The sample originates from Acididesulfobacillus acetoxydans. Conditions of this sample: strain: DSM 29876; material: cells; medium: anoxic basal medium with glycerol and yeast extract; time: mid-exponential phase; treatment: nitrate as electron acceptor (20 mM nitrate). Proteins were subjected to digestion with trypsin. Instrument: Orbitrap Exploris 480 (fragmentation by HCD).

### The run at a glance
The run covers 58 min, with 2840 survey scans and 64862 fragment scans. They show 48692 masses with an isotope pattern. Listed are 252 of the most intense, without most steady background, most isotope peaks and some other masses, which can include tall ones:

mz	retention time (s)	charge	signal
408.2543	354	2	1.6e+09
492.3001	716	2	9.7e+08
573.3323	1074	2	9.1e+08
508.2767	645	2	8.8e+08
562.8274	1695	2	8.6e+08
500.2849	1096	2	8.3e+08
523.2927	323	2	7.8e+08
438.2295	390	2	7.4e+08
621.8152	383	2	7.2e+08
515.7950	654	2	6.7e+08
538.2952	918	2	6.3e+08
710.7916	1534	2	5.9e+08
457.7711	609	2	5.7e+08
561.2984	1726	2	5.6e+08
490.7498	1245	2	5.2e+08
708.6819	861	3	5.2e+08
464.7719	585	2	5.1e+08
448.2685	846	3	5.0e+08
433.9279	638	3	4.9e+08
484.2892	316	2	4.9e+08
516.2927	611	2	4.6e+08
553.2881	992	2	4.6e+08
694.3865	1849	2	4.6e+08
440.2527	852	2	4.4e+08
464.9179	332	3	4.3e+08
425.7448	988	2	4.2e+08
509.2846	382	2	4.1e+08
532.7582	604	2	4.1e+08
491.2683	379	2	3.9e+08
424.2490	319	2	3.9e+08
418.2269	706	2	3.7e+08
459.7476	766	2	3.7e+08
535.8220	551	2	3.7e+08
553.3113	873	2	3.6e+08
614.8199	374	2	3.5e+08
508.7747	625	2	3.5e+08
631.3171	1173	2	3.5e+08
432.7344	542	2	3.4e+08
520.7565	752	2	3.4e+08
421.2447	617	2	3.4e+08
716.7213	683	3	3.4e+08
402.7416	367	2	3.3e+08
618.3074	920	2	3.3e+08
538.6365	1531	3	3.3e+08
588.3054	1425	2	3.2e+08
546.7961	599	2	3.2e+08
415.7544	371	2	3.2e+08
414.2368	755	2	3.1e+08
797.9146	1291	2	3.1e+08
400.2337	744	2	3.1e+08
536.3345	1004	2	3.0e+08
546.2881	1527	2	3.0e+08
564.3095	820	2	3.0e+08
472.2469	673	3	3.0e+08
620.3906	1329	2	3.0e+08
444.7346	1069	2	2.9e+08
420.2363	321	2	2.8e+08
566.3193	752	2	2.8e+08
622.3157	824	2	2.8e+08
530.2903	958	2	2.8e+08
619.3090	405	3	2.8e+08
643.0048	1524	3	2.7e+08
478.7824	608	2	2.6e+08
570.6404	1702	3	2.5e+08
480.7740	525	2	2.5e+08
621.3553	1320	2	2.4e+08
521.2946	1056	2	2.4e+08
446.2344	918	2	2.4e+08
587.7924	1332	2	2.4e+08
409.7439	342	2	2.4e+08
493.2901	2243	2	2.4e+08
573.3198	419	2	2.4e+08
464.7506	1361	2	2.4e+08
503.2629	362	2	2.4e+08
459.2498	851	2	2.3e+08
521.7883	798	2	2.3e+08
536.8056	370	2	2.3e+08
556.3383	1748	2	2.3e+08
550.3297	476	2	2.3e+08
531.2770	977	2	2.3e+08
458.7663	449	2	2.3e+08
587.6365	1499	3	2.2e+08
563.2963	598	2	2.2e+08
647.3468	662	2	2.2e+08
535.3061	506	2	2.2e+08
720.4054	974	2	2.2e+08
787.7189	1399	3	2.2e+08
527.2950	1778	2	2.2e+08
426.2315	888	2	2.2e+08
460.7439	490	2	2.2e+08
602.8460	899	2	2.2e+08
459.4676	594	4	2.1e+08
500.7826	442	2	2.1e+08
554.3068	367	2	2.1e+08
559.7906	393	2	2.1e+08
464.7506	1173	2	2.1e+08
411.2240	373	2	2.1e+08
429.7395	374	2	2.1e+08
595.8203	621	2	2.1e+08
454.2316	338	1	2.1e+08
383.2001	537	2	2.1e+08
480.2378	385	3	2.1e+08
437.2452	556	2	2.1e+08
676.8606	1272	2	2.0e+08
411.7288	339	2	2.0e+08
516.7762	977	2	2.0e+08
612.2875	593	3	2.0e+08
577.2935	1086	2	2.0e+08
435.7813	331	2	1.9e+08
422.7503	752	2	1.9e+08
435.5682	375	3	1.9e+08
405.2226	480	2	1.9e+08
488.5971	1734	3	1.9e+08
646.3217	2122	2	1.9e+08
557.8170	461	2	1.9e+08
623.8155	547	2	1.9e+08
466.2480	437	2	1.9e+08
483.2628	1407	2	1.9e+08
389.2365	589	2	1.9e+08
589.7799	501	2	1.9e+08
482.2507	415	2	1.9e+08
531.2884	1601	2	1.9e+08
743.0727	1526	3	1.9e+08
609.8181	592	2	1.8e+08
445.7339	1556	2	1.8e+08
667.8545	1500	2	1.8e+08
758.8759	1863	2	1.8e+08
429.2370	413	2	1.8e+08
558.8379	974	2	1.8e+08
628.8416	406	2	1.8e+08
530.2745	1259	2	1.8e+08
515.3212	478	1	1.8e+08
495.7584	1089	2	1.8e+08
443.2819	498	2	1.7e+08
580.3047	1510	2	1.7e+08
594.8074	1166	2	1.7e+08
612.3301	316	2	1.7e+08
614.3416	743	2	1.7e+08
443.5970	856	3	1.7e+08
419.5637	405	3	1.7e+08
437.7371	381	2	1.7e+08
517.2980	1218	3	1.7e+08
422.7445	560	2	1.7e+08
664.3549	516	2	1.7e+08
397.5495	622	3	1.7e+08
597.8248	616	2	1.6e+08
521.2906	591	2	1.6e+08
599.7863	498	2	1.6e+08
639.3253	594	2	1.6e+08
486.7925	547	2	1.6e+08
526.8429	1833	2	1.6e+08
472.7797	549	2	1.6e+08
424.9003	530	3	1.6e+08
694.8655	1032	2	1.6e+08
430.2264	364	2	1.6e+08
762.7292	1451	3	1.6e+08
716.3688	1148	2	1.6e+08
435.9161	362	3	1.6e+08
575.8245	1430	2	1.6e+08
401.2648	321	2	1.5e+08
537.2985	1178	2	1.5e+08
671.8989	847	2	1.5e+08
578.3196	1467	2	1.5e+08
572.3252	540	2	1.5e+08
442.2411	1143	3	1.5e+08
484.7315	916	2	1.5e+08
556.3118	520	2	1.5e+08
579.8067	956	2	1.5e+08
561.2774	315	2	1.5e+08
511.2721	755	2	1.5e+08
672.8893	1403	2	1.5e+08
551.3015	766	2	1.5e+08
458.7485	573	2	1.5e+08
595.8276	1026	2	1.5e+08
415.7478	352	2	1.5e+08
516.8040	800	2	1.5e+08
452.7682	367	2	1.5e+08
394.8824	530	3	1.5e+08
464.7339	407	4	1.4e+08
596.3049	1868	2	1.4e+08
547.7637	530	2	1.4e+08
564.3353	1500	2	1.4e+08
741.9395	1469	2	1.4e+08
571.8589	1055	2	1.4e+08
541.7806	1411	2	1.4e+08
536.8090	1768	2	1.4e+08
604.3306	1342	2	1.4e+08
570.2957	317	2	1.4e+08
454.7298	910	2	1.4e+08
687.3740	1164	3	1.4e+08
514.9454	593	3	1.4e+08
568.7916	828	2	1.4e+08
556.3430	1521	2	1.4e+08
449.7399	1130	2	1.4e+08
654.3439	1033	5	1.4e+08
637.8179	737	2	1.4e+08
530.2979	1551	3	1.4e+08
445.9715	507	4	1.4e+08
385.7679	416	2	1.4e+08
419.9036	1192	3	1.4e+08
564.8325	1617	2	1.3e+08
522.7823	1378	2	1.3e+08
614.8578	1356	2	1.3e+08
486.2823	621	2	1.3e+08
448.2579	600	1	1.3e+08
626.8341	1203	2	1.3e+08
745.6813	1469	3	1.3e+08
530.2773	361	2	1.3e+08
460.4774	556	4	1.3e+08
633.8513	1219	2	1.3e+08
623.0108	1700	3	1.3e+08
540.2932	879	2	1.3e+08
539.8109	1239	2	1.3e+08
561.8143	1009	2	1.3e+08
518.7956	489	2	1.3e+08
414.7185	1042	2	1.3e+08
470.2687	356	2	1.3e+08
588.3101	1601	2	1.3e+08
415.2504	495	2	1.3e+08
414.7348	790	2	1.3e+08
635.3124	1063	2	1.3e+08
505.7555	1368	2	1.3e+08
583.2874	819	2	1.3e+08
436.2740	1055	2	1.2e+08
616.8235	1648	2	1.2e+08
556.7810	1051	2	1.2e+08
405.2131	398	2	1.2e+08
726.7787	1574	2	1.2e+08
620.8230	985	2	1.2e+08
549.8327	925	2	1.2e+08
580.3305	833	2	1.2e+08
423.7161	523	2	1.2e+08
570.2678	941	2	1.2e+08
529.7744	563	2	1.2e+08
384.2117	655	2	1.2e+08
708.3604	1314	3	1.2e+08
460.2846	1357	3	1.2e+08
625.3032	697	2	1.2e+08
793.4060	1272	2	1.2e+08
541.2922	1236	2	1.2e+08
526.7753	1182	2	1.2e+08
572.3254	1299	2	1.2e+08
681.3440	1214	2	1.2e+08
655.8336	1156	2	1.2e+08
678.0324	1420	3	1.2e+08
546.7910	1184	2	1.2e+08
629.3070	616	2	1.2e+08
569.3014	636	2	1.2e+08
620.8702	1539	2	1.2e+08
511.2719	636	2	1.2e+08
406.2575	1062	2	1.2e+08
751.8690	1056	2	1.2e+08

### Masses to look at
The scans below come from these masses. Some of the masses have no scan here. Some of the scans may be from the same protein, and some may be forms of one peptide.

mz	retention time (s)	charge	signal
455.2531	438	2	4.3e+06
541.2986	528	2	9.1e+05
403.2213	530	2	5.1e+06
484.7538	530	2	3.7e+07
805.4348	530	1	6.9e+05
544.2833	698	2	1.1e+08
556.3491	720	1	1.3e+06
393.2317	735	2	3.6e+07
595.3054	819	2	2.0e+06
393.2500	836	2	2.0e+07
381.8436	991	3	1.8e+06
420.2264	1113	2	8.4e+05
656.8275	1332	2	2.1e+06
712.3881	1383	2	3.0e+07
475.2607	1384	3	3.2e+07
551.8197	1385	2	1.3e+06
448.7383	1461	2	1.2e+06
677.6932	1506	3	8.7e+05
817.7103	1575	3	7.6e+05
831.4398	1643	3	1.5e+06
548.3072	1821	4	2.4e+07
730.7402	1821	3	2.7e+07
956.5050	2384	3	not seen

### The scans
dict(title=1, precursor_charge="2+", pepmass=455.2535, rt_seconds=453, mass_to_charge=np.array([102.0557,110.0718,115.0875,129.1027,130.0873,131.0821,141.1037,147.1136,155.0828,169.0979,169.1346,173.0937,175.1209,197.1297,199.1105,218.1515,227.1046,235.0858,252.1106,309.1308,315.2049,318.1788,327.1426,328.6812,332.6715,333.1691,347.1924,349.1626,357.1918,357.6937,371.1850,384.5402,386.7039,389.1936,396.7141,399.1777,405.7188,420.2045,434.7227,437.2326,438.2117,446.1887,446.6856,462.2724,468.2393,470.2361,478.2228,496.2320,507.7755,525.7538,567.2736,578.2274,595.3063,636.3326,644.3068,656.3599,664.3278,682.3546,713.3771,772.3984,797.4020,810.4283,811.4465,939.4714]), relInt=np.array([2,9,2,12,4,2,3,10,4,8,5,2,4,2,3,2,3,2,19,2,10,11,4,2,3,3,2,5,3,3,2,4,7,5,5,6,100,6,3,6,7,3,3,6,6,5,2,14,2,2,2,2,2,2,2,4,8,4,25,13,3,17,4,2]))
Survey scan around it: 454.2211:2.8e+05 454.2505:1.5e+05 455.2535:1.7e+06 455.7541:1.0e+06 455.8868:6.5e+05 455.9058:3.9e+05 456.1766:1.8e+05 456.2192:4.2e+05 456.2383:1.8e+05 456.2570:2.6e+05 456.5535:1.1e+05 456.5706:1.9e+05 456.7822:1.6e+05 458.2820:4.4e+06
ID: VPGGHFPAK (99%)
From: Sulfite reductase (NADPH) (DEACI_4027, A0A8S0WRB9)
Marked peaks: immonium H at 110.07 | y1-H2O at 129.10 | y1-NH3 at 130.09 | internal PA-CO at 141.10 | y1 at 147.11 | internal PG at 155.08 | internal PA at 169.10 | a2 at 169.13 | b2 at 197.13 | y2 at 218.15 | internal GGH at 252.11 | y3 at 315.20 | y6^2+ at 328.68 | internal PGGH at 349.16 | y7^2+ at 357.19 | internal GGHF at 399.18 | y8^2+ at 405.72 | y4 at 462.27 | internal PGGHF at 496.23 | b6 at 595.31 | y6 at 656.36 | y7 at 713.38 | y8 at 810.43

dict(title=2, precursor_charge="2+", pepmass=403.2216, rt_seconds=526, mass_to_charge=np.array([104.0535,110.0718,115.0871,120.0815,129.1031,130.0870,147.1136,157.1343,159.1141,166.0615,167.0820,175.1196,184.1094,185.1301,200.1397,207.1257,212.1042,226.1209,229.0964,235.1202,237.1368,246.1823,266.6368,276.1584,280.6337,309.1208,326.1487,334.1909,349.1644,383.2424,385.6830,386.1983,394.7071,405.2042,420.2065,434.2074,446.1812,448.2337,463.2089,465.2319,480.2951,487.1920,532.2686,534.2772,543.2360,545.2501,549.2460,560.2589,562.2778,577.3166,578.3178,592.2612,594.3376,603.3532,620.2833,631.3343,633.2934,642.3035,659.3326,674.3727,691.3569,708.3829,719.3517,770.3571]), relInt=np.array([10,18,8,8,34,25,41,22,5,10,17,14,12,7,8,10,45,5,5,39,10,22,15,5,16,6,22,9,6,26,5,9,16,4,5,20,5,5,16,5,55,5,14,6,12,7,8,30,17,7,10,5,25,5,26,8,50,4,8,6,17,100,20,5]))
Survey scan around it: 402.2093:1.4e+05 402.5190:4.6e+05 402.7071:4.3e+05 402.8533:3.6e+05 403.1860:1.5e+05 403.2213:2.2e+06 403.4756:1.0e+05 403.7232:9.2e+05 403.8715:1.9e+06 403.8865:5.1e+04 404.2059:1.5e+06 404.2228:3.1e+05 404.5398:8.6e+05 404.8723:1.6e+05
ID: PNNPHVK (99%)
From: Sulfite reductase (NADPH) (DEACI_4027, A0A8S0WRB9)
Marked peaks: immonium H at 110.07 | y1-H2O at 129.10 | y1-NH3 at 130.09 | y1 at 147.11 | a2 at 184.11 | internal PH-CO at 207.13 | b2 at 212.10 | internal NN at 229.10 | internal PH at 235.12 | internal HV at 237.14 | y2 at 246.18 | b5^2+ at 280.63 | b3-NH3 at 309.12 | b3 at 326.15 | internal PHV at 334.19 | internal NPH at 349.16 | y3 at 383.24 | p-NH3^2+ at 394.71 | internal NPHV at 448.23 | internal NNPH at 463.21 | y4 at 480.30 | a5 at 532.27 | b5-NH3 at 543.24 | b5 at 560.26 | y5-NH3 at 577.32 | y5 at 594.34 | a6 at 631.33 | b6-NH3 at 642.30 | b6 at 659.33 | y6-NH3 at 691.36 | y6 at 708.38

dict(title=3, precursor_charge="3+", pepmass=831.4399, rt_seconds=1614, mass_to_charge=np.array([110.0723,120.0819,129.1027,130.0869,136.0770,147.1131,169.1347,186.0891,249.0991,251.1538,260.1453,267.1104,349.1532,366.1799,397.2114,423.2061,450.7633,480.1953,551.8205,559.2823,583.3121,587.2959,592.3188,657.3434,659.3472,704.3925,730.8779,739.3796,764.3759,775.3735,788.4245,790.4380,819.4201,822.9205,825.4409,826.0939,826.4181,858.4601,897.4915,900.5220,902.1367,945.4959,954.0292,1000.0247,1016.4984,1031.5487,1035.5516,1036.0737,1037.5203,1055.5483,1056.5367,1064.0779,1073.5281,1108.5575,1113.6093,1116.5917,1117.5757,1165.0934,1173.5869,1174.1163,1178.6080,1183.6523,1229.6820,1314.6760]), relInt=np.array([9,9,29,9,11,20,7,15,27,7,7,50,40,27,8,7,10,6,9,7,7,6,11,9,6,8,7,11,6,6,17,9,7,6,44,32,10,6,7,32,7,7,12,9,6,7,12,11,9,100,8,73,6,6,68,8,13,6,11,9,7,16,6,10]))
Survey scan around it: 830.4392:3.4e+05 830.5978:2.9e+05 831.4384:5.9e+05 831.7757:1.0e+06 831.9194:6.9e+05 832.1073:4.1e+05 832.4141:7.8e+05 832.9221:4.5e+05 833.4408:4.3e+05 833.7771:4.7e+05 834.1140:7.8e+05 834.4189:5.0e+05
ID: EHVGYIVDRTGYPVFRDEVLK (90%)
From: Sulfite reductase (NADPH) (DEACI_4027, A0A8S0WRB9)
Marked peaks: immonium H at 110.07 | immonium F at 120.08 | y1-H2O at 129.10 | y1-NH3 at 130.09 | immonium Y at 136.08 | y1 at 147.11 | b2-H2O at 249.10 | b2 at 267.11 | b3 at 366.18 | b4 at 423.21 | y9^2+ at 551.82 | y20^3+ at 788.42 | y13^2+ at 790.44 | p-H2O^3+ at 825.44 | y15^2+ at 897.49 | b16^2+ at 945.50 | y16^2+ at 954.03 | y17^2+ at 1035.55 | y18-NH3^2+ at 1055.55 | y18^2+ at 1064.08 | b19-NH3^2+ at 1108.56 | y19^2+ at 1113.61 | b20-NH3^2+ at 1165.09 | b20^2+ at 1173.59
Further peaks fit a co-eluting peptide: ANYMKPFIDSVSYK, charge 2, m/z 831.92; its peaks: b2 at 186.09 | b3 at 349.15 | y3 at 397.21 | b4 at 480.20 | y5 at 583.31 | y10 at 1183.65

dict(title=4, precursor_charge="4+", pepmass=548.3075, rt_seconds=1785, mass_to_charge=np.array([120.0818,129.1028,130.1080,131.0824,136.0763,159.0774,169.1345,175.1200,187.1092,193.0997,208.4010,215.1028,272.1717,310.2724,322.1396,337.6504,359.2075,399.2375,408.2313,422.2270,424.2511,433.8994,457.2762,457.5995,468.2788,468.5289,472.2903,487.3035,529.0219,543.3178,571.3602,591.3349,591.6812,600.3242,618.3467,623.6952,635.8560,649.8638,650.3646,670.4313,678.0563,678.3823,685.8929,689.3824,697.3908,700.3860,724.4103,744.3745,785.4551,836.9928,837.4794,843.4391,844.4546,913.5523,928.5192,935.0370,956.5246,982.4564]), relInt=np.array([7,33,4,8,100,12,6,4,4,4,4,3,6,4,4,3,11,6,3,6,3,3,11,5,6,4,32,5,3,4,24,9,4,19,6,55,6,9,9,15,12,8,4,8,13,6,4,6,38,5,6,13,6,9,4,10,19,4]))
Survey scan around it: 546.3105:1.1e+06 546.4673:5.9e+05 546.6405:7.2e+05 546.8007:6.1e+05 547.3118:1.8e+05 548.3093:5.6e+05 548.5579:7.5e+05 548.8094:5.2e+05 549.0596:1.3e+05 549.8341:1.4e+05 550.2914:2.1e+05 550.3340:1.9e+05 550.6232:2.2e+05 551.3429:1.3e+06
ID: TGYPVFRDEVLKDVVLSPR (99%)
From: Sulfite reductase (NADPH) (DEACI_4027, A0A8S0WRB9)
Marked peaks: immonium F at 120.08 | a2 at 131.08 | immonium Y at 136.08 | b2 at 159.08 | y1 at 175.12 | internal DV-CO at 187.11 | internal DV at 215.10 | y2 at 272.17 | b3 at 322.14 | y3 at 359.21 | y8^2+ at 457.28 | y4 at 472.29 | y5 at 571.36 | y16^3+ at 623.70 | y6 at 670.43 | y17^3+ at 678.06 | internal PVFRDE at 744.37 | y7 at 785.46 | y8 at 913.55 | y16^2+ at 935.04

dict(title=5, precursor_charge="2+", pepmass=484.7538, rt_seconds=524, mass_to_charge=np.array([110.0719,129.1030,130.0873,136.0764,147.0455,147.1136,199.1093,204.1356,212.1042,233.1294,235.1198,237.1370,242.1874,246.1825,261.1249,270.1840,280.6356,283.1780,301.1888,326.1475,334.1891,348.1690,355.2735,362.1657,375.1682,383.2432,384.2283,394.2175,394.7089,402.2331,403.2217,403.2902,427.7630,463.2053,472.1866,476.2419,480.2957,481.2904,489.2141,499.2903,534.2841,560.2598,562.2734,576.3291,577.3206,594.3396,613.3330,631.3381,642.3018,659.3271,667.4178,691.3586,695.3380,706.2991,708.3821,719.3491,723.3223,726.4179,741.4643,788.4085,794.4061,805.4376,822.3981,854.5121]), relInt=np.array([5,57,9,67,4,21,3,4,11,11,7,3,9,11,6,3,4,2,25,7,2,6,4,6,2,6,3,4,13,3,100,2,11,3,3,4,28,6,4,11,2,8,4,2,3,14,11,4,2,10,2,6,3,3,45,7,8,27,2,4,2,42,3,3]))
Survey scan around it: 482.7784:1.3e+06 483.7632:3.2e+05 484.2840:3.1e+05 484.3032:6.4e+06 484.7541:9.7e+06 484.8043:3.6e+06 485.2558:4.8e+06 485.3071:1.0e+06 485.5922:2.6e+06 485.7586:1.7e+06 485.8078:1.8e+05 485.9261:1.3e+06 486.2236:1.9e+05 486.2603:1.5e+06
Relative to scan 2, this peptide measures about 163.06 Da heavier. The two peak together, so the shorter may have broken off the longer in the ion source. The peaks in common include scan 2's y1, y2, y3, y4, y5 and y6. Shifted by that mass, divided by the ion's charge: scan 2's b2 to 375.17 (b3 here), b3 to 489.21 (b4 here), b5 to 723.32 (b6 here), b5^2+ to 362.17 (b6^2+ here), b6 to 822.40 (b7 here).
ID: YPNNPHVK (99%)
From: Sulfite reductase (NADPH) (DEACI_4027, A0A8S0WRB9)
Marked peaks: immonium H at 110.07 | y1-H2O at 129.10 | y1-NH3 at 130.09 | immonium Y at 136.08 | y1 at 147.11 | internal PN at 212.10 | a2 at 233.13 | internal PH at 235.12 | internal HV at 237.14 | y2 at 246.18 | b2 at 261.12 | internal PNN at 326.15 | internal PHV at 334.19 | b6^2+ at 362.17 | b3 at 375.17 | y3 at 383.24 | y7-NH3^2+ at 394.71 | y7^2+ at 403.22 | internal NNPH at 463.21 | b4-NH3 at 472.19 | p-NH3^2+ at 476.24 | y4 at 480.30 | b4 at 489.21 | internal PNNPH at 560.26 | y5 at 594.34 | internal PNNPHV at 659.33 | y6-NH3 at 691.36 | b6-NH3 at 706.30 | y6 at 708.38 | b6 at 723.32 | y7-NH3 at 788.41 | y7 at 805.44 | b7 at 822.40

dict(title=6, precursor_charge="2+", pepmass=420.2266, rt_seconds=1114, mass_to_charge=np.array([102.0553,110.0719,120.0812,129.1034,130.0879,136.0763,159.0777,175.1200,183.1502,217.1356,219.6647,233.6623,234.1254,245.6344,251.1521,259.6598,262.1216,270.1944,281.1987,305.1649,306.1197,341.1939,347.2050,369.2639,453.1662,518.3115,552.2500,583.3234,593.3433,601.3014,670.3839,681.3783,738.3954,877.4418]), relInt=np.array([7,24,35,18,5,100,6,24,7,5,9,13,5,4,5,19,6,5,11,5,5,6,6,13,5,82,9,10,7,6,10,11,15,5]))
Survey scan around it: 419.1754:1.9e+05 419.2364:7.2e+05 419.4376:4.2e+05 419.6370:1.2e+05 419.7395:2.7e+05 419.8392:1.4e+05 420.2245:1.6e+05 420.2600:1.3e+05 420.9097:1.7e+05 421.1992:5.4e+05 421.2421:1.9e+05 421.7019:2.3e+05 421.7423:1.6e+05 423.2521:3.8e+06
Relative to scan 4, the neutral mass is about 1350.76 Da lighter. Shared peaks include that scan's b2 and y1. Moved by the same mass, divided by the ion's charge: that scan's y16^2+ to 259.66 (y4^2+ here).
ID: TGYPVFR (98%)
From: Sulfite reductase (NADPH) (DEACI_4027, A0A8S0WRB9)
Marked peaks: immonium F at 120.08 | immonium Y at 136.08 | b2 at 159.08 | y1 at 175.12 | y4^2+ at 259.66 | y2-NH3 at 305.16 | y5^2+ at 341.19 | y4 at 518.31 | y5 at 681.38 | y6 at 738.40

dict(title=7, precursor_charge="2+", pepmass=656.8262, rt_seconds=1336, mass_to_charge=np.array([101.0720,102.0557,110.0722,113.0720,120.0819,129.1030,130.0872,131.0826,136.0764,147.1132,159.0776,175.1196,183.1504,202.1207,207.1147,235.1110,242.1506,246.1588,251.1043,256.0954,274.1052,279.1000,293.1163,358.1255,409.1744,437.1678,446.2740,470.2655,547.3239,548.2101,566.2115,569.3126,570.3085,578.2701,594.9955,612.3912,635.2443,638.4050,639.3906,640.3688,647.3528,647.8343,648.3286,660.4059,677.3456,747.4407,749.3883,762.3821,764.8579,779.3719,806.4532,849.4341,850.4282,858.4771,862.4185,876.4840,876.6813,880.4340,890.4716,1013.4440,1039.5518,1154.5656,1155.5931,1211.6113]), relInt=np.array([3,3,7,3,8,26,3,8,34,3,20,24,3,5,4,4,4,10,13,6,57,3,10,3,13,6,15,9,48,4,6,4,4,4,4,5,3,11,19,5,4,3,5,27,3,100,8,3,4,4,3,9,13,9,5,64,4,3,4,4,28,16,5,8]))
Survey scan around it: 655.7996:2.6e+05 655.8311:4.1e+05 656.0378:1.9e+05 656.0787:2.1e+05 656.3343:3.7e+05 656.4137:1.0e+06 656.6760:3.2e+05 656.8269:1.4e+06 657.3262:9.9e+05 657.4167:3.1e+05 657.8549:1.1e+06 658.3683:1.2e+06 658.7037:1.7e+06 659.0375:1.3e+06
ID: TGDYESITSIAR (99%)
From: 2-dehydro-3-deoxy-phosphogluconate aldolase (DEACI_3294, A0A8S0Y402)
Marked peaks: immonium E at 102.06 | a2 at 131.08 | immonium Y at 136.08 | b2 at 159.08 | y1 at 175.12 | y2 at 246.16 | internal DY-CO at 251.10 | b3-H2O at 256.10 | b3 at 274.11 | internal DY at 279.10 | internal YE at 293.12 | a4 at 409.17 | b4 at 437.17 | y4 at 446.27 | y5 at 547.32 | b5-H2O at 548.21 | b5 at 566.21 | b6-H2O at 635.24 | y6 at 660.41 | y7 at 747.44 | y8-H2O at 858.48 | y8 at 876.48 | y9 at 1039.55 | y10 at 1154.57 | y11 at 1211.61

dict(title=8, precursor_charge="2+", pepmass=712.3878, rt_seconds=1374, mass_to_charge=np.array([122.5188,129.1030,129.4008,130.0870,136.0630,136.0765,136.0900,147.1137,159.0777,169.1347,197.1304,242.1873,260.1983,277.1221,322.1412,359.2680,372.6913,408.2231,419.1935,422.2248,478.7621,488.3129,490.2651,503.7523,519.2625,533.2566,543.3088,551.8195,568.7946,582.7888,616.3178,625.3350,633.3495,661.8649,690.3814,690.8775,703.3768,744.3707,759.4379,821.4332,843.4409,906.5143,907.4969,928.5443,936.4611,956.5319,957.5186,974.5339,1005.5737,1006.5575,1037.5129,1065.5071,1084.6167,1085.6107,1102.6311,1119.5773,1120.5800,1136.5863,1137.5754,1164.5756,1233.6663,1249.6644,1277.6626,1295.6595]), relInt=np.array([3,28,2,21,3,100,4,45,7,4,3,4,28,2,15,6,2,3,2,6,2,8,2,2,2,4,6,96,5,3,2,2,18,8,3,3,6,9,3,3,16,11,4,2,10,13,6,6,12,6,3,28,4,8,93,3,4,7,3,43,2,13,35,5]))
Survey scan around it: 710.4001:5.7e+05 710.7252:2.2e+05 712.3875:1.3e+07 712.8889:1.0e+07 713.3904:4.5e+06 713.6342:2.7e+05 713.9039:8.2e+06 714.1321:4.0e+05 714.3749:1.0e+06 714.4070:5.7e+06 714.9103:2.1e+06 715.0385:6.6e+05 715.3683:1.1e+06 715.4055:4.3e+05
Compared with scan 6, this peptide measures about 584.32 Da heavier. Shared peaks include that scan's b2. Shifted by that mass, divided by the ion's charge: scan 6's y1 to 759.44 (y6 here), y4 to 1102.63 (y9 here), y4^2+ to 551.82 (y9^2+ here), y5^2+ to 633.35 (y10^2+ here).
ID: TGYPVFRDEVLK (99%)
From: Sulfite reductase (NADPH) (DEACI_4027, A0A8S0WRB9)
Marked peaks: y1-H2O at 129.10 | y1-NH3 at 130.09 | immonium Y at 136.08 | y1 at 147.11 | b2 at 159.08 | internal PV-CO at 169.13 | internal PV at 197.13 | y2-H2O at 242.19 | y2 at 260.20 | b3 at 322.14 | y3 at 359.27 | b4 at 419.19 | y4 at 488.31 | b9^2+ at 533.26 | y9-NH3^2+ at 543.31 | y9^2+ at 551.82 | b10^2+ at 582.79 | y10^2+ at 633.35 | y11^2+ at 661.86 | p-H2O^2+ at 703.38 | internal PVFRDE at 744.37 | y6 at 759.44 | b7 at 821.43 | y7 at 906.51 | b8 at 936.46 | y8 at 1005.57 | a9 at 1037.51 | b9 at 1065.51 | y9-H2O at 1084.62 | y9-NH3 at 1085.61 | y9 at 1102.63 | a10 at 1136.59 | b10 at 1164.58 | a11 at 1249.66 | b11 at 1277.66

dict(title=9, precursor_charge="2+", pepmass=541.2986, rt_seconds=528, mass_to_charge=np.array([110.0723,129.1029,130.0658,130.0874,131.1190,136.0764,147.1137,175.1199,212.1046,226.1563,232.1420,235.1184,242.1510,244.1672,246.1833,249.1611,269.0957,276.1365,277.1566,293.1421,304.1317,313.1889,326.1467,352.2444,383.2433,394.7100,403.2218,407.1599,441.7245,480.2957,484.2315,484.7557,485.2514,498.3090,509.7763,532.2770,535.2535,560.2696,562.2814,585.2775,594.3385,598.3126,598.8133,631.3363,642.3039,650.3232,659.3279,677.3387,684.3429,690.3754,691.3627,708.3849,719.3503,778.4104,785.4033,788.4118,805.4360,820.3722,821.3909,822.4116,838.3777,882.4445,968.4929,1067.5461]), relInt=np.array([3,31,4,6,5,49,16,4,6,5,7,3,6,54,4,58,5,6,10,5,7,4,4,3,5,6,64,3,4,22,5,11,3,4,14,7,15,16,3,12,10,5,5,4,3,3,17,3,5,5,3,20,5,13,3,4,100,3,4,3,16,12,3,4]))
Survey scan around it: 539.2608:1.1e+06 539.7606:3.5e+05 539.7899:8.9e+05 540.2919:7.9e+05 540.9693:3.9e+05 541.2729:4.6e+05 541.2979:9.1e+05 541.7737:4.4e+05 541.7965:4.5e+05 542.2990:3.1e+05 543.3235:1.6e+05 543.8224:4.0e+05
Against scan 5, this peptide measures about 113.09 Da heavier. The peaks in common include scan 5's y1, y2, y3, y4, y5, y6, y7 and y7^2+.
ID: IYPNNPHVK (99%)
From: Sulfite reductase (NADPH) (DEACI_4027, A0A8S0WRB9)
Marked peaks: immonium H at 110.07 | y1-H2O at 129.10 | y1-NH3 at 130.09 | immonium Y at 136.08 | y1 at 147.11 | internal PN at 212.10 | y4-NH3^2+ at 232.14 | internal PH at 235.12 | y2 at 246.18 | a2 at 249.16 | b2 at 277.16 | internal PNN at 326.15 | y3 at 383.24 | y7-NH3^2+ at 394.71 | y7^2+ at 403.22 | y4 at 480.30 | y8^2+ at 484.76 | b5-NH3 at 585.28 | y5 at 594.34 | internal PNNPHV at 659.33 | y6-NH3 at 691.36 | y6 at 708.38 | y7-NH3 at 788.41 | y7 at 805.44 | y8 at 968.49

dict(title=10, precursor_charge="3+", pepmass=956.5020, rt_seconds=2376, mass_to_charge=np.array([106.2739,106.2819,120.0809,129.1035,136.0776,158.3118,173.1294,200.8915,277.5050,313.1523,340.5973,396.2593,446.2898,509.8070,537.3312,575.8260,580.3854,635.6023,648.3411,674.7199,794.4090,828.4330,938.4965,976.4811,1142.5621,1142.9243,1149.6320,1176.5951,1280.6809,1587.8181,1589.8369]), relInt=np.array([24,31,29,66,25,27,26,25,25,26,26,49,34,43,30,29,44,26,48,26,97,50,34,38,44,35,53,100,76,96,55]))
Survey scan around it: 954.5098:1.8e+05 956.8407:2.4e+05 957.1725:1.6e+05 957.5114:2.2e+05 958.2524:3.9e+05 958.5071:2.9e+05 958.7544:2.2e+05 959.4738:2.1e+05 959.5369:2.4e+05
ID: AIKGPLPQVNMMPTGGVSLDNVSDWIK (90%)
From: 2-dehydro-3-deoxy-phosphogluconate aldolase (DEACI_3294, A0A8S0Y402)
Marked peaks: y1-H2O at 129.10 | internal PTGG at 313.15 | b10^2+ at 509.81 | b6 at 580.39 | y5 at 648.34 | y15^2+ at 794.41 | y8 at 976.48 | b11 at 1149.63 | y10 at 1176.60 | b12 at 1280.68 | y15 at 1587.82

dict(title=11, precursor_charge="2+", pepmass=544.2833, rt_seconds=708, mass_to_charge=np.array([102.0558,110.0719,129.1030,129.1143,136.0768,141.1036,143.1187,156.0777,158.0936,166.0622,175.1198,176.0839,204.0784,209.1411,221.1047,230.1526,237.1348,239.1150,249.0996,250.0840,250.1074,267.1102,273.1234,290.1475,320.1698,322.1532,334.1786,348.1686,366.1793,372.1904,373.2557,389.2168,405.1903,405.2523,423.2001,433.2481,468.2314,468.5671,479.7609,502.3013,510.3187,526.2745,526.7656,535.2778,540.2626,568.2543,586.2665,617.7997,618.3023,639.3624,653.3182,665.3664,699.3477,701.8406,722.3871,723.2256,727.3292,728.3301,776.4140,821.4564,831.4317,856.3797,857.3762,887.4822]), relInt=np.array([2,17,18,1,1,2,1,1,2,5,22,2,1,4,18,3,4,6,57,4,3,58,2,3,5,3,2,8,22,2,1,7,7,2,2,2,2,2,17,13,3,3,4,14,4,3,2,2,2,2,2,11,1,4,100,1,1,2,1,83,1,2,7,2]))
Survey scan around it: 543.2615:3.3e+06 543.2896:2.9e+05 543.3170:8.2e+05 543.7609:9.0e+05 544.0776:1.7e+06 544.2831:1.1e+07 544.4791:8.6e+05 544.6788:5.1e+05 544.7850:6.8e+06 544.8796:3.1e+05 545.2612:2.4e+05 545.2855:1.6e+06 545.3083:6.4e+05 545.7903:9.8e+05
Against scan 3, the neutral mass is about 1404.75 Da lighter. Shared peaks include that scan's b2, b3 and b4.
ID: EHVGYIVDR (99%)
From: Sulfite reductase (NADPH) (DEACI_4027, A0A8S0WRB9)
Marked peaks: a1 at 102.06 | immonium H at 110.07 | immonium R at 129.11 | immonium Y at 136.08 | y1-NH3 at 158.09 | y1 at 175.12 | internal HV-CO at 209.14 | internal HV at 237.13 | a2 at 239.12 | b2-H2O at 249.10 | b2 at 267.11 | y2-NH3 at 273.12 | y2 at 290.15 | internal GYI at 334.18 | b3-H2O at 348.17 | b3 at 366.18 | y3-NH3 at 372.19 | y3 at 389.22 | b4-H2O at 405.19 | b4 at 423.20 | internal VGYI at 433.25 | y8^2+ at 479.76 | y4 at 502.30 | p-H2O^2+ at 535.28 | b5-H2O at 568.25 | b5 at 586.27 | y5 at 665.37 | b6 at 699.35 | y6 at 722.39 | y7 at 821.46

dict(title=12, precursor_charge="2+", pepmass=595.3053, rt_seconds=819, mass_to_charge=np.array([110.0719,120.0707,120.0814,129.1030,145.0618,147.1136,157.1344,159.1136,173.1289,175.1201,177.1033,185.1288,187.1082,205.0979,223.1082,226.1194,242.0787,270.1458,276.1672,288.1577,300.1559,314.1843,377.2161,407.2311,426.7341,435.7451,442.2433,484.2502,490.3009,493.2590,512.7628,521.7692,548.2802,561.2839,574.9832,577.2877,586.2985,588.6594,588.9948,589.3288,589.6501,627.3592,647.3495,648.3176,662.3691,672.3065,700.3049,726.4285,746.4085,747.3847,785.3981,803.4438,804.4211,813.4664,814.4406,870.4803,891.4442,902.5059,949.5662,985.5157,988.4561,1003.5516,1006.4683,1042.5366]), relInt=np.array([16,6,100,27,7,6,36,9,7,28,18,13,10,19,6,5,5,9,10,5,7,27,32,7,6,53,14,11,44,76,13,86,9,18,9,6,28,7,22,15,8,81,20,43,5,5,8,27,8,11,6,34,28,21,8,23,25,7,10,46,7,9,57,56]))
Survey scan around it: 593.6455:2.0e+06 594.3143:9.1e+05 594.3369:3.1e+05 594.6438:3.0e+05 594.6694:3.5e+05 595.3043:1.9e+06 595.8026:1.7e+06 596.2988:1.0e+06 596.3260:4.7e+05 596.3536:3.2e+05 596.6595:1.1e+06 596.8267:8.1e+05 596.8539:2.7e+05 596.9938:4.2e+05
ID: FGN(+0.98)GSVHLTTR (99%)
From: Sulfite reductase (NADPH) (DEACI_4027, A0A8S0WRB9)
Marked peaks: immonium H at 110.07 | immonium F at 120.08 | internal GS at 145.06 | internal SV-CO at 159.11 | y1 at 175.12 | a2 at 177.10 | internal SV at 187.11 | b2 at 205.10 | y2 at 276.17 | y5^2+ at 314.18 | y3 at 377.22 | y7^2+ at 407.23 | y8-H2O^2+ at 426.73 | y8^2+ at 435.75 | y9-H2O^2+ at 484.25 | y4 at 490.30 | y9^2+ at 493.26 | y10-H2O^2+ at 512.76 | y10^2+ at 521.77 | p-H2O^2+ at 586.30 | y5 at 627.36 | b7 at 700.30 | y6 at 726.43 | y7 at 813.47 | y8 at 870.48 | y9 at 985.52 | y10 at 1042.54

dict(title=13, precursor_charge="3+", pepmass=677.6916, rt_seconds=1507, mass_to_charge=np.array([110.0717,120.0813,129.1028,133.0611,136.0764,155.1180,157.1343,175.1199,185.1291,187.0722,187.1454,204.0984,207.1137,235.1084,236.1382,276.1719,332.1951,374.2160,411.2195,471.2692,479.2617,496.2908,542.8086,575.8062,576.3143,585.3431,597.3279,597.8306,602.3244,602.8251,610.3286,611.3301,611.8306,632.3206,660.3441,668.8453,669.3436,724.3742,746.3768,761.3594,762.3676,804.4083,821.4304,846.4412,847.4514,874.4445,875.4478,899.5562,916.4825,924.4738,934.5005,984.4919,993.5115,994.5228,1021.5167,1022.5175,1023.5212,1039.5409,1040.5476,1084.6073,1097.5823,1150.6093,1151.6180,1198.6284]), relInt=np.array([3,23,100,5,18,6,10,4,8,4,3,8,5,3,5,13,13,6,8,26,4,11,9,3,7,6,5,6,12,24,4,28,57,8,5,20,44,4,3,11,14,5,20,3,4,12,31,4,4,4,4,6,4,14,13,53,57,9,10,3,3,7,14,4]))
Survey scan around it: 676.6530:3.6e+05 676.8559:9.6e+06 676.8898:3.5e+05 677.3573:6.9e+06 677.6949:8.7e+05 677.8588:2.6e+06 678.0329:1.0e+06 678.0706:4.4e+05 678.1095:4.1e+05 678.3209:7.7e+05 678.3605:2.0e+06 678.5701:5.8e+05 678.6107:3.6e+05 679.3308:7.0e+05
ID: LAYDIEKTIYPNNPH(+15.99)VK (35%); or LAYDIEKTIYPNNP(+15.99)HVK (5%)
From: Sulfite reductase (NADPH) (DEACI_4027, A0A8S0WRB9), if the peptide is right
Marked peaks (best match): immonium H at 110.07 | y1-H2O at 129.10 | immonium Y at 136.08 | a2 at 157.13 | b2 at 185.13 | y7^2+ at 411.22 | y4-NH3 at 479.26 | y4 at 496.29 | b5 at 576.31 | y5 at 610.33 | y6 at 724.37 | y7-NH3 at 804.41 | y7 at 821.43 | b8-H2O at 916.48 | b8 at 934.50 | y8 at 984.49 | y9 at 1097.58 | y10 at 1198.63

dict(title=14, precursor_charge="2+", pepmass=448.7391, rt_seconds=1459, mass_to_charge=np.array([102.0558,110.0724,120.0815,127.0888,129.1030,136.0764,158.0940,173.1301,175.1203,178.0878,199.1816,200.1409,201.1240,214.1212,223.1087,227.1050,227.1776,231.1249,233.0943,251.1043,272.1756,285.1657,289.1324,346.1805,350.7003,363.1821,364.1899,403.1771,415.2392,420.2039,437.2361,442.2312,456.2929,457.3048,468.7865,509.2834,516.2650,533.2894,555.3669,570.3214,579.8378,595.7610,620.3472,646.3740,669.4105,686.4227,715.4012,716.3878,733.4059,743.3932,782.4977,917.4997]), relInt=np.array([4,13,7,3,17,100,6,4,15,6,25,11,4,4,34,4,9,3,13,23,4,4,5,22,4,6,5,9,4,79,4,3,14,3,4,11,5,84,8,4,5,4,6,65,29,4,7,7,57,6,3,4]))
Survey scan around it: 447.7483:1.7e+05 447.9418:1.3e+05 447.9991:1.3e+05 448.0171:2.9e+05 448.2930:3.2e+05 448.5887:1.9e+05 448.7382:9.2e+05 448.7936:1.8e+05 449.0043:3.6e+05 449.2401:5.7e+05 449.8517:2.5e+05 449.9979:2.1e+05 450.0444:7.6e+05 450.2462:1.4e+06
ID: YSLLGGMR (99%)
From: NADH-quinone oxidoreductase subunit H (nuoH, A0A8S0X6N5)
Marked peaks: immonium Y at 136.08 | y1-NH3 at 158.09 | internal SL-CO at 173.13 | y1 at 175.12 | internal SL at 201.12 | a2 at 223.11 | b2-H2O at 233.09 | b2 at 251.10 | y2-NH3 at 289.13 | b3-H2O at 346.18 | y3 at 363.18 | b3 at 364.19 | y4-NH3 at 403.18 | y4 at 420.20 | y5-NH3 at 516.27 | y5 at 533.29 | y6 at 646.37 | y7-H2O at 715.40 | y7 at 733.41
Further peaks fit a co-eluting peptide: LLNVALPR, charge 2, m/z 448.29; its peaks: b2 at 227.18 | y2 at 272.18 | y4 at 456.29 | y5 at 555.37 | y6 at 669.41 | y7 at 782.50

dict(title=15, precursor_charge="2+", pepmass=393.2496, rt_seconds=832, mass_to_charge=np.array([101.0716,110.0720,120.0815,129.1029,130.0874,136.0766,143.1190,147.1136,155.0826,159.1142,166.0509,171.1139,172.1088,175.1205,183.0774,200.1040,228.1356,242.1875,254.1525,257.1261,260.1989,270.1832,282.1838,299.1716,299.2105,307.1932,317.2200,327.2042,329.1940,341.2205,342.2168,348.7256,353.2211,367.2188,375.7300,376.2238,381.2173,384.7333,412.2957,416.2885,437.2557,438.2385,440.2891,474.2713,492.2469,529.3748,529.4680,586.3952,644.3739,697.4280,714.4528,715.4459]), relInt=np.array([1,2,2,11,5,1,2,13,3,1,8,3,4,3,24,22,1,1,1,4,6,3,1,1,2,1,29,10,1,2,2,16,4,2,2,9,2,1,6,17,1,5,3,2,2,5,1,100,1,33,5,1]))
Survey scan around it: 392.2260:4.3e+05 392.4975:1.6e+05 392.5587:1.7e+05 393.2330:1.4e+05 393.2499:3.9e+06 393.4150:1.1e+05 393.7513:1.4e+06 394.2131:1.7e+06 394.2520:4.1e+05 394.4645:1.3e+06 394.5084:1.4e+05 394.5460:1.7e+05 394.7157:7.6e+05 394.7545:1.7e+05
ID: AQGLVGLK (99%)
From: DUF2889 domain-containing protein (DEACI_0429, A0A8S0X357)
Marked peaks: immonium Q at 101.07 | y1-H2O at 129.10 | y1-NH3 at 130.09 | internal GL-CO at 143.12 | y1 at 147.11 | internal GL at 171.11 | a2 at 172.11 | b2-NH3 at 183.08 | b2 at 200.10 | y2-H2O at 242.19 | b3 at 257.13 | y2 at 260.20 | internal GLV at 270.18 | internal QGL at 299.17 | y3-H2O at 299.21 | y3 at 317.22 | internal GLVG at 327.20 | p-NH3^2+ at 384.73 | y4 at 416.29 | y5 at 529.37 | y6 at 586.40 | y7-NH3 at 697.43 | y7 at 714.45

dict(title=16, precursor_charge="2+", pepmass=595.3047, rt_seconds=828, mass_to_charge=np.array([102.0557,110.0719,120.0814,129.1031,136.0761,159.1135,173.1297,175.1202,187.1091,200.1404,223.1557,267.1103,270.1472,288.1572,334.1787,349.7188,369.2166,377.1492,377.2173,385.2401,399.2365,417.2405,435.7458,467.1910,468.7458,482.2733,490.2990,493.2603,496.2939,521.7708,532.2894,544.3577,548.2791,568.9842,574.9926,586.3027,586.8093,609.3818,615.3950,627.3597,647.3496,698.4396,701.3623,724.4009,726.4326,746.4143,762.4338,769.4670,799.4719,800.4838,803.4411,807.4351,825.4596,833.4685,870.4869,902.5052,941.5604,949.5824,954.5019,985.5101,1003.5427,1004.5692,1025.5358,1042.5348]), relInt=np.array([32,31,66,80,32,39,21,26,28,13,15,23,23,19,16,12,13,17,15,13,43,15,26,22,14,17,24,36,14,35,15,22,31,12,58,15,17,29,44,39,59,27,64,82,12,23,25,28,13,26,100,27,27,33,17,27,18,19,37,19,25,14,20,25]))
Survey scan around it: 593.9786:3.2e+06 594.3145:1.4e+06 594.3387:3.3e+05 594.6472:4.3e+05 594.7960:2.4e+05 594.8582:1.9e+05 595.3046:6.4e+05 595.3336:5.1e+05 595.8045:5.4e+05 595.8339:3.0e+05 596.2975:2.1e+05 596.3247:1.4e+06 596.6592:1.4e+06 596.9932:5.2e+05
The same precursor as scan 12 and at about the same time. Recurring here: that scan's y5, y6, y8, y8^2+, y9, y9^2+, y10 and y10^2+.
ID: FGN(+0.98)GSVHLTTR (99%)
From: Sulfite reductase (NADPH) (DEACI_4027, A0A8S0WRB9)
Marked peaks: immonium H at 110.07 | immonium F at 120.08 | y1 at 175.12 | b4 at 377.15 | y3 at 377.22 | y8^2+ at 435.75 | y4 at 490.30 | y9^2+ at 493.26 | y10^2+ at 521.77 | p-H2O^2+ at 586.30 | p-H2O^2+ iso1 at 586.81 | y5 at 627.36 | y6 at 726.43 | y8 at 870.49 | y9 at 985.51 | y10 at 1042.53

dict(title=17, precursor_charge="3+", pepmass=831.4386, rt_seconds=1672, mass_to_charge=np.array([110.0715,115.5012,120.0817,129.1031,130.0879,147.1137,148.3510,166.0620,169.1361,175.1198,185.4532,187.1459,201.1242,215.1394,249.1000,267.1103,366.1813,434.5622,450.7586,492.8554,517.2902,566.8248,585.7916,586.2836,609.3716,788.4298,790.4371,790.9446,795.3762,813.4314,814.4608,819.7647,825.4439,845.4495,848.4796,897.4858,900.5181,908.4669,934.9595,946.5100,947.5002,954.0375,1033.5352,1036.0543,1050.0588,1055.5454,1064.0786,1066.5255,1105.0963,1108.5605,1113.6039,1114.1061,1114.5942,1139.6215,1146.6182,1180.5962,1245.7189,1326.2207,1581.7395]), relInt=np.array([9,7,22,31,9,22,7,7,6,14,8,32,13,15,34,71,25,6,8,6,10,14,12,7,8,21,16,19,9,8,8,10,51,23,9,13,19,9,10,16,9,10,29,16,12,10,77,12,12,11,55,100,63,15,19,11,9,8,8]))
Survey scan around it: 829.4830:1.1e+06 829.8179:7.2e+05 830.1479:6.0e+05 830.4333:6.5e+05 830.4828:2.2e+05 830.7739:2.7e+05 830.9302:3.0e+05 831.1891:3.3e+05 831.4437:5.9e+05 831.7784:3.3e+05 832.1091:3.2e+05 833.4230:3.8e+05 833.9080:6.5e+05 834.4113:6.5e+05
Same precursor as scan 3. The peaks in common include scan 3's b3, y1, y13^2+, y15^2+, y16^2+, y18^2+, y19^2+ and y20^3+.
ID: EHVGYIVDRTGYPVFRDEVLK (90%)
From: Sulfite reductase (NADPH) (DEACI_4027, A0A8S0WRB9)
Marked peaks: immonium H at 110.07 | immonium F at 120.08 | y1-H2O at 129.10 | y1-NH3 at 130.09 | y1 at 147.11 | b2-H2O at 249.10 | b2 at 267.11 | b3 at 366.18 | y20^3+ at 788.43 | y13^2+ at 790.44 | y13^2+ iso1 at 790.94 | p-H2O^3+ at 825.44 | y15^2+ at 897.49 | y16^2+ at 954.04 | y18-NH3^2+ at 1055.55 | y18^2+ at 1064.08 | y19-NH3^2+ at 1105.10 | b19-NH3^2+ at 1108.56 | y19^2+ at 1113.60 | y19^2+ iso1 at 1114.11

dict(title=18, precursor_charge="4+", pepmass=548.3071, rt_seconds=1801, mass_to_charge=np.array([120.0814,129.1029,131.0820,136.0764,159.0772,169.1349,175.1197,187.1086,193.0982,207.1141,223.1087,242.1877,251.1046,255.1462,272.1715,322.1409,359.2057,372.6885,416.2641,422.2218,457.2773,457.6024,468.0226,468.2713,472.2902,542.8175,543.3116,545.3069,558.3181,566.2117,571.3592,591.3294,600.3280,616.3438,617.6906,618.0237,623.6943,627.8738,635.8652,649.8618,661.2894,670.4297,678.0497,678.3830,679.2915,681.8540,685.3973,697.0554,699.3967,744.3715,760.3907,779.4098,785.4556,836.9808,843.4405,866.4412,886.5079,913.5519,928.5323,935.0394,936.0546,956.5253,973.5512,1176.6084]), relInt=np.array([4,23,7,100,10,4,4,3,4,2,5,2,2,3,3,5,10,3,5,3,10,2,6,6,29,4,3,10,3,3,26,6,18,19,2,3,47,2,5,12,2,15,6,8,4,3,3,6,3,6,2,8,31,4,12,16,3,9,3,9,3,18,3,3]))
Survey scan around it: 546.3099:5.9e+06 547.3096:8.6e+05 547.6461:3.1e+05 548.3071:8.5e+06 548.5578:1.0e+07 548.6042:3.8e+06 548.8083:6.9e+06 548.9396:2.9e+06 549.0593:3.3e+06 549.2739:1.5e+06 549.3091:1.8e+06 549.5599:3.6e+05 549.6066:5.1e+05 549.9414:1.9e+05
The same precursor as scan 4 and at about the same time. Recurring here: scan 4's y5, y6, y7, y8, y8^2+, y16^2+, y16^3+ and y17^3+.
ID: TGYPVFRDEVLKDVVLSPR (99%)
From: Sulfite reductase (NADPH) (DEACI_4027, A0A8S0WRB9)
Marked peaks: immonium F at 120.08 | a2 at 131.08 | immonium Y at 136.08 | b2 at 159.08 | y1 at 175.12 | internal LK at 242.19 | y2-NH3 at 255.15 | y2 at 272.17 | b3 at 322.14 | y3 at 359.21 | y8^2+ at 457.28 | y16^4+ at 468.02 | y16^4+ iso1 at 468.27 | y4 at 472.29 | y14^3+ at 558.32 | y5 at 571.36 | y16^3+ at 623.69 | y11^2+ at 627.87 | y6 at 670.43 | y17^3+ at 678.05 | y17^3+ iso1 at 678.38 | y12^2+ at 685.40 | y18^3+ at 697.06 | internal PVFRDE at 744.37 | y7 at 785.46 | y14^2+ at 836.98 | y15^2+ at 886.51 | y8 at 913.55 | y16^2+ at 935.04
Further peaks fit a co-eluting peptide: FSDTDLVSYAEIQR, charge 3, m/z 548.61; its peaks: y3 at 416.26 | y4 at 545.31 | b5 at 566.21 | y5 at 616.34 | y6 at 779.41 | y7 at 866.44

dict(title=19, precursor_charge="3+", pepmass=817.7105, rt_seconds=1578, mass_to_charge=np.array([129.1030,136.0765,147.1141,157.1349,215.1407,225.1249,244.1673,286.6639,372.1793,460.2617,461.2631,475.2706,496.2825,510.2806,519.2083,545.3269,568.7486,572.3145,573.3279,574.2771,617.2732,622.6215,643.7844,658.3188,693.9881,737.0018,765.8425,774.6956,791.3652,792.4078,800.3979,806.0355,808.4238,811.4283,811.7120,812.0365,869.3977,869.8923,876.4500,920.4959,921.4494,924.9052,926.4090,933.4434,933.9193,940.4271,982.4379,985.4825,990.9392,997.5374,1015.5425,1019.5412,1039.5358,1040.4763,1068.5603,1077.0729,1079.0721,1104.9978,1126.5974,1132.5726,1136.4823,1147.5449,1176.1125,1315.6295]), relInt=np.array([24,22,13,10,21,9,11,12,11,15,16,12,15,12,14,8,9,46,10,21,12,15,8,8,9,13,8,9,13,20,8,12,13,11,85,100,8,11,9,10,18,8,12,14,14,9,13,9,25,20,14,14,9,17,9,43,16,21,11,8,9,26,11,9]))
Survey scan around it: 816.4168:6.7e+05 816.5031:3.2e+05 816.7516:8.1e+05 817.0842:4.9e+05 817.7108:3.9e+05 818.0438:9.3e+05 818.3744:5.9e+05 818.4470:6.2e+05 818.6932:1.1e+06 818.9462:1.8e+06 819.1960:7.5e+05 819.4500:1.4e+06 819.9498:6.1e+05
ID: ELEVDQGVEVPAPEEGYPAAGTR with a potassium ion in place of a proton (+37.956 Da); the site is not settled (90%)
From: Sulfite reductase (NADPH) (DEACI_4027, A0A8S0WRB9)
Marked peaks: immonium Y at 136.08 | a2 at 215.14 | b2-H2O at 225.12 | y6^2+ at 286.66 | b3 at 372.18 | y5 at 475.27 | y6 at 572.31 | y11^2+ at 574.28 | y13^2+ at 658.32 | y20^3+ at 693.99 | y21^3+ at 737.00 | y22^3+ at 774.70 | y15^2+ at 791.37 | y8 at 792.41 | p-H2O^3+ at 811.71 | p-NH3^3+ at 812.04 | y17^2+ at 869.40 | y17^2+ iso1 at 869.89 | y9 at 921.45 | y18-NH3^2+ at 924.91 | y18^2+ at 933.44 | y19-NH3^2+ at 982.44 | y19^2+ at 990.94 | y20^2+ at 1040.48 | y21^2+ at 1105.00 | b10 at 1136.48 | y11 at 1147.54 | y13 at 1315.63

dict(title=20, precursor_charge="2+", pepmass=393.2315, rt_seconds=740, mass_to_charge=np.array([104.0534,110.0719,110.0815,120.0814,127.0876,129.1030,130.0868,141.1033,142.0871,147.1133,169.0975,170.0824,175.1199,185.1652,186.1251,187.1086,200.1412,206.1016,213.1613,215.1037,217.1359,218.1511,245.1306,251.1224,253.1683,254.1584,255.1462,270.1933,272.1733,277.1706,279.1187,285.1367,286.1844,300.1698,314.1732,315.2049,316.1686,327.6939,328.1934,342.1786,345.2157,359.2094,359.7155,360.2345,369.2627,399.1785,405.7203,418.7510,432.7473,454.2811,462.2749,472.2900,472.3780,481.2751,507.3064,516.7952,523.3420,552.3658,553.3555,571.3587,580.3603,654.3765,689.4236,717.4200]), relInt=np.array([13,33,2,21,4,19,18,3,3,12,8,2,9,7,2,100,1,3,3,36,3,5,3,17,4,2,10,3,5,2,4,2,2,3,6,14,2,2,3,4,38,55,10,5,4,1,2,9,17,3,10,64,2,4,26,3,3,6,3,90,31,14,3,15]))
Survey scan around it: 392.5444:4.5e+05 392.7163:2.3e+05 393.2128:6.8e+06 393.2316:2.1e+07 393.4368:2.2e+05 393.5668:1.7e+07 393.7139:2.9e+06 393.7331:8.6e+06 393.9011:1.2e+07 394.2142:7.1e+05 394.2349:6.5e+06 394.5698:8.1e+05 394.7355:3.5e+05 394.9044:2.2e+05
Against scan 18, the neutral mass is about 1404.75 Da lighter. Recurring here: scan 18's y1, y2, y3, y4 and y5.
ID: DVVLSPR (99%)
From: Sulfite reductase (NADPH) (DEACI_4027, A0A8S0WRB9)
Marked peaks: y1 at 175.12 | internal VL-CO at 185.17 | a2 at 187.11 | internal VL at 213.16 | b2 at 215.10 | y2-NH3 at 255.15 | y2 at 272.17 | y5^2+ at 286.18 | b3 at 314.17 | y3-NH3 at 342.18 | y3 at 359.21 | y4-H2O at 454.28 | y4 at 472.29 | y5 at 571.36
Further peaks fit a co-eluting peptide: IRVPGGHFPAK, charge 3, m/z 393.57; its peaks: y1 at 147.11 | y2 at 218.15 | b2 at 270.19 | y3 at 315.20 | b3 at 369.26 | y4 at 462.27 | b5 at 523.34 | b6 at 580.36 | b7 at 717.42

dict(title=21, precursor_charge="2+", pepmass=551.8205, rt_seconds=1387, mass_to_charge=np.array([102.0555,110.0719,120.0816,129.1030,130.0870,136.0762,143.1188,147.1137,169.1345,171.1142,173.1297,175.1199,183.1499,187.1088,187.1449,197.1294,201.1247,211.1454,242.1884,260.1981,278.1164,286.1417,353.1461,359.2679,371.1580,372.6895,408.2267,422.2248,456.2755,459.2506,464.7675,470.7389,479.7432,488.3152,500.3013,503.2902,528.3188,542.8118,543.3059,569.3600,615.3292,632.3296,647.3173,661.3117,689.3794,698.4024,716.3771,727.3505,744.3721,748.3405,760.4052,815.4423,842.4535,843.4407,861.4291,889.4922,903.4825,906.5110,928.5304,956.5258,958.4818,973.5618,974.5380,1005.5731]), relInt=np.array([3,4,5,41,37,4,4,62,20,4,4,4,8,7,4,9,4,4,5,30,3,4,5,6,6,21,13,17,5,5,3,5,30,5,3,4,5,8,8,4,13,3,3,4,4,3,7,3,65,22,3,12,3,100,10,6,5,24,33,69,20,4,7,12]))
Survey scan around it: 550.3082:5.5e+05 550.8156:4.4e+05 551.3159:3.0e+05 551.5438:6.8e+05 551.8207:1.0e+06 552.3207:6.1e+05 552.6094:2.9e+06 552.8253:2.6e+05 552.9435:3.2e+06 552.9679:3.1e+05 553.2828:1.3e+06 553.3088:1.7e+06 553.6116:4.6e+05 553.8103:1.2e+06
Relative to scan 8, the neutral mass is about 321.13 Da lighter. Recurring here: that scan's y1, y2, y3, y4, y7 and y8. Shifted by that mass, divided by the ion's charge: scan 8's b7 to 500.30 (b4 here), b8 to 615.33 (b5 here), b9 to 744.37 (b6 here), b9^2+ to 372.69 (b6^2+ here), b10 to 843.44 (b7 here).
ID: PVFRDEVLK (99%)
From: Sulfite reductase (NADPH) (DEACI_4027, A0A8S0WRB9)
Marked peaks: immonium E at 102.06 | immonium F at 120.08 | y1-H2O at 129.10 | y1-NH3 at 130.09 | y1 at 147.11 | a2 at 169.13 | b2 at 197.13 | y2-H2O at 242.19 | y2 at 260.20 | y3 at 359.27 | b6^2+ at 372.69 | b7^2+ at 422.22 | y4 at 488.32 | b4 at 500.30 | y8^2+ at 503.29 | p-H2O^2+ at 542.81 | p-NH3^2+ at 543.31 | b5 at 615.33 | a6 at 716.38 | b6-NH3 at 727.35 | b6 at 744.37 | a7 at 815.44 | b7 at 843.44 | y7 at 906.51 | a8 at 928.53 | b8 at 956.53 | y8 at 1005.57

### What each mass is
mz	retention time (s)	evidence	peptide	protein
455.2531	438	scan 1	VPGGHFPAK	Sulfite reductase (NADPH) (A0A8S0WRB9)
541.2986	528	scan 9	IYPNNPHVK	Sulfite reductase (NADPH) (A0A8S0WRB9)
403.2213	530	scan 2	PNNPHVK	Sulfite reductase (NADPH) (A0A8S0WRB9)
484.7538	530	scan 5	YPNNPHVK	Sulfite reductase (NADPH) (A0A8S0WRB9)
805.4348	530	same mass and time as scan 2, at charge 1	PNNPHVK	Sulfite reductase (NADPH) (A0A8S0WRB9)
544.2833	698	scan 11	EHVGYIVDR	Sulfite reductase (NADPH) (A0A8S0WRB9)
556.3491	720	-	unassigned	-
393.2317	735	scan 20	DVVLSPR	Sulfite reductase (NADPH) (A0A8S0WRB9)
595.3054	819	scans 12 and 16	FGN(+0.98)GSVHLTTR	Sulfite reductase (NADPH) (A0A8S0WRB9)
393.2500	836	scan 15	AQGLVGLK	DUF2889 domain-containing protein (A0A8S0X357)
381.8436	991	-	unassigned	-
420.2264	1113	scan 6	TGYPVFR	Sulfite reductase (NADPH) (A0A8S0WRB9)
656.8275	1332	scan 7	TGDYESITSIAR	2-dehydro-3-deoxy-phosphogluconate aldolase (A0A8S0Y402)
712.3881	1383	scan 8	TGYPVFRDEVLK	Sulfite reductase (NADPH) (A0A8S0WRB9)
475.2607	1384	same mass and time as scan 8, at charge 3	TGYPVFRDEVLK	Sulfite reductase (NADPH) (A0A8S0WRB9)
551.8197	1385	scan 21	PVFRDEVLK	Sulfite reductase (NADPH) (A0A8S0WRB9)
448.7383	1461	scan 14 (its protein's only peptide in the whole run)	YSLLGGMR	nuoH (rests on one peptide)
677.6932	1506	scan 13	LAYDIEKTIYPNNPH(+15.99)VK (only a guess)	Sulfite reductase (NADPH) (A0A8S0WRB9), if the peptide is right
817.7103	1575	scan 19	ELEVDQGVEVPAPEEGYPAAGTR and a potassium ion in place of a proton (+37.956 Da), position not fixed by the fragments	Sulfite reductase (NADPH) (A0A8S0WRB9)
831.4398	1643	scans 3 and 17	EHVGYIVDRTGYPVFRDEVLK	Sulfite reductase (NADPH) (A0A8S0WRB9)
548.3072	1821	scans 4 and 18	TGYPVFRDEVLKDVVLSPR	Sulfite reductase (NADPH) (A0A8S0WRB9)
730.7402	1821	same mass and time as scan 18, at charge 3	TGYPVFRDEVLKDVVLSPR	Sulfite reductase (NADPH) (A0A8S0WRB9)
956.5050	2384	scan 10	AIKGPLPQVNMMPTGGVSLDNVSDWIK	2-dehydro-3-deoxy-phosphogluconate aldolase (A0A8S0Y402)

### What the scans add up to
- Scans 1, 2, 3, 4, 5, 6, 8, 9, 11, 12, 16, 17, 18, 19, 20 and 21: 13 peptides of Sulfite reductase (NADPH) (DEACI_4027, A0A8S0WRB9). These scans cover residues 28-36, 48-58, 84-106, 135-143 and 280-307 of its 335 residues. Scan 13 may belong here too.
- Scans 7 and 10: 2 peptides of 2-dehydro-3-deoxy-phosphogluconate aldolase (DEACI_3294, A0A8S0Y402). These scans cover residues 165-191 and 209-220 of its 232 residues.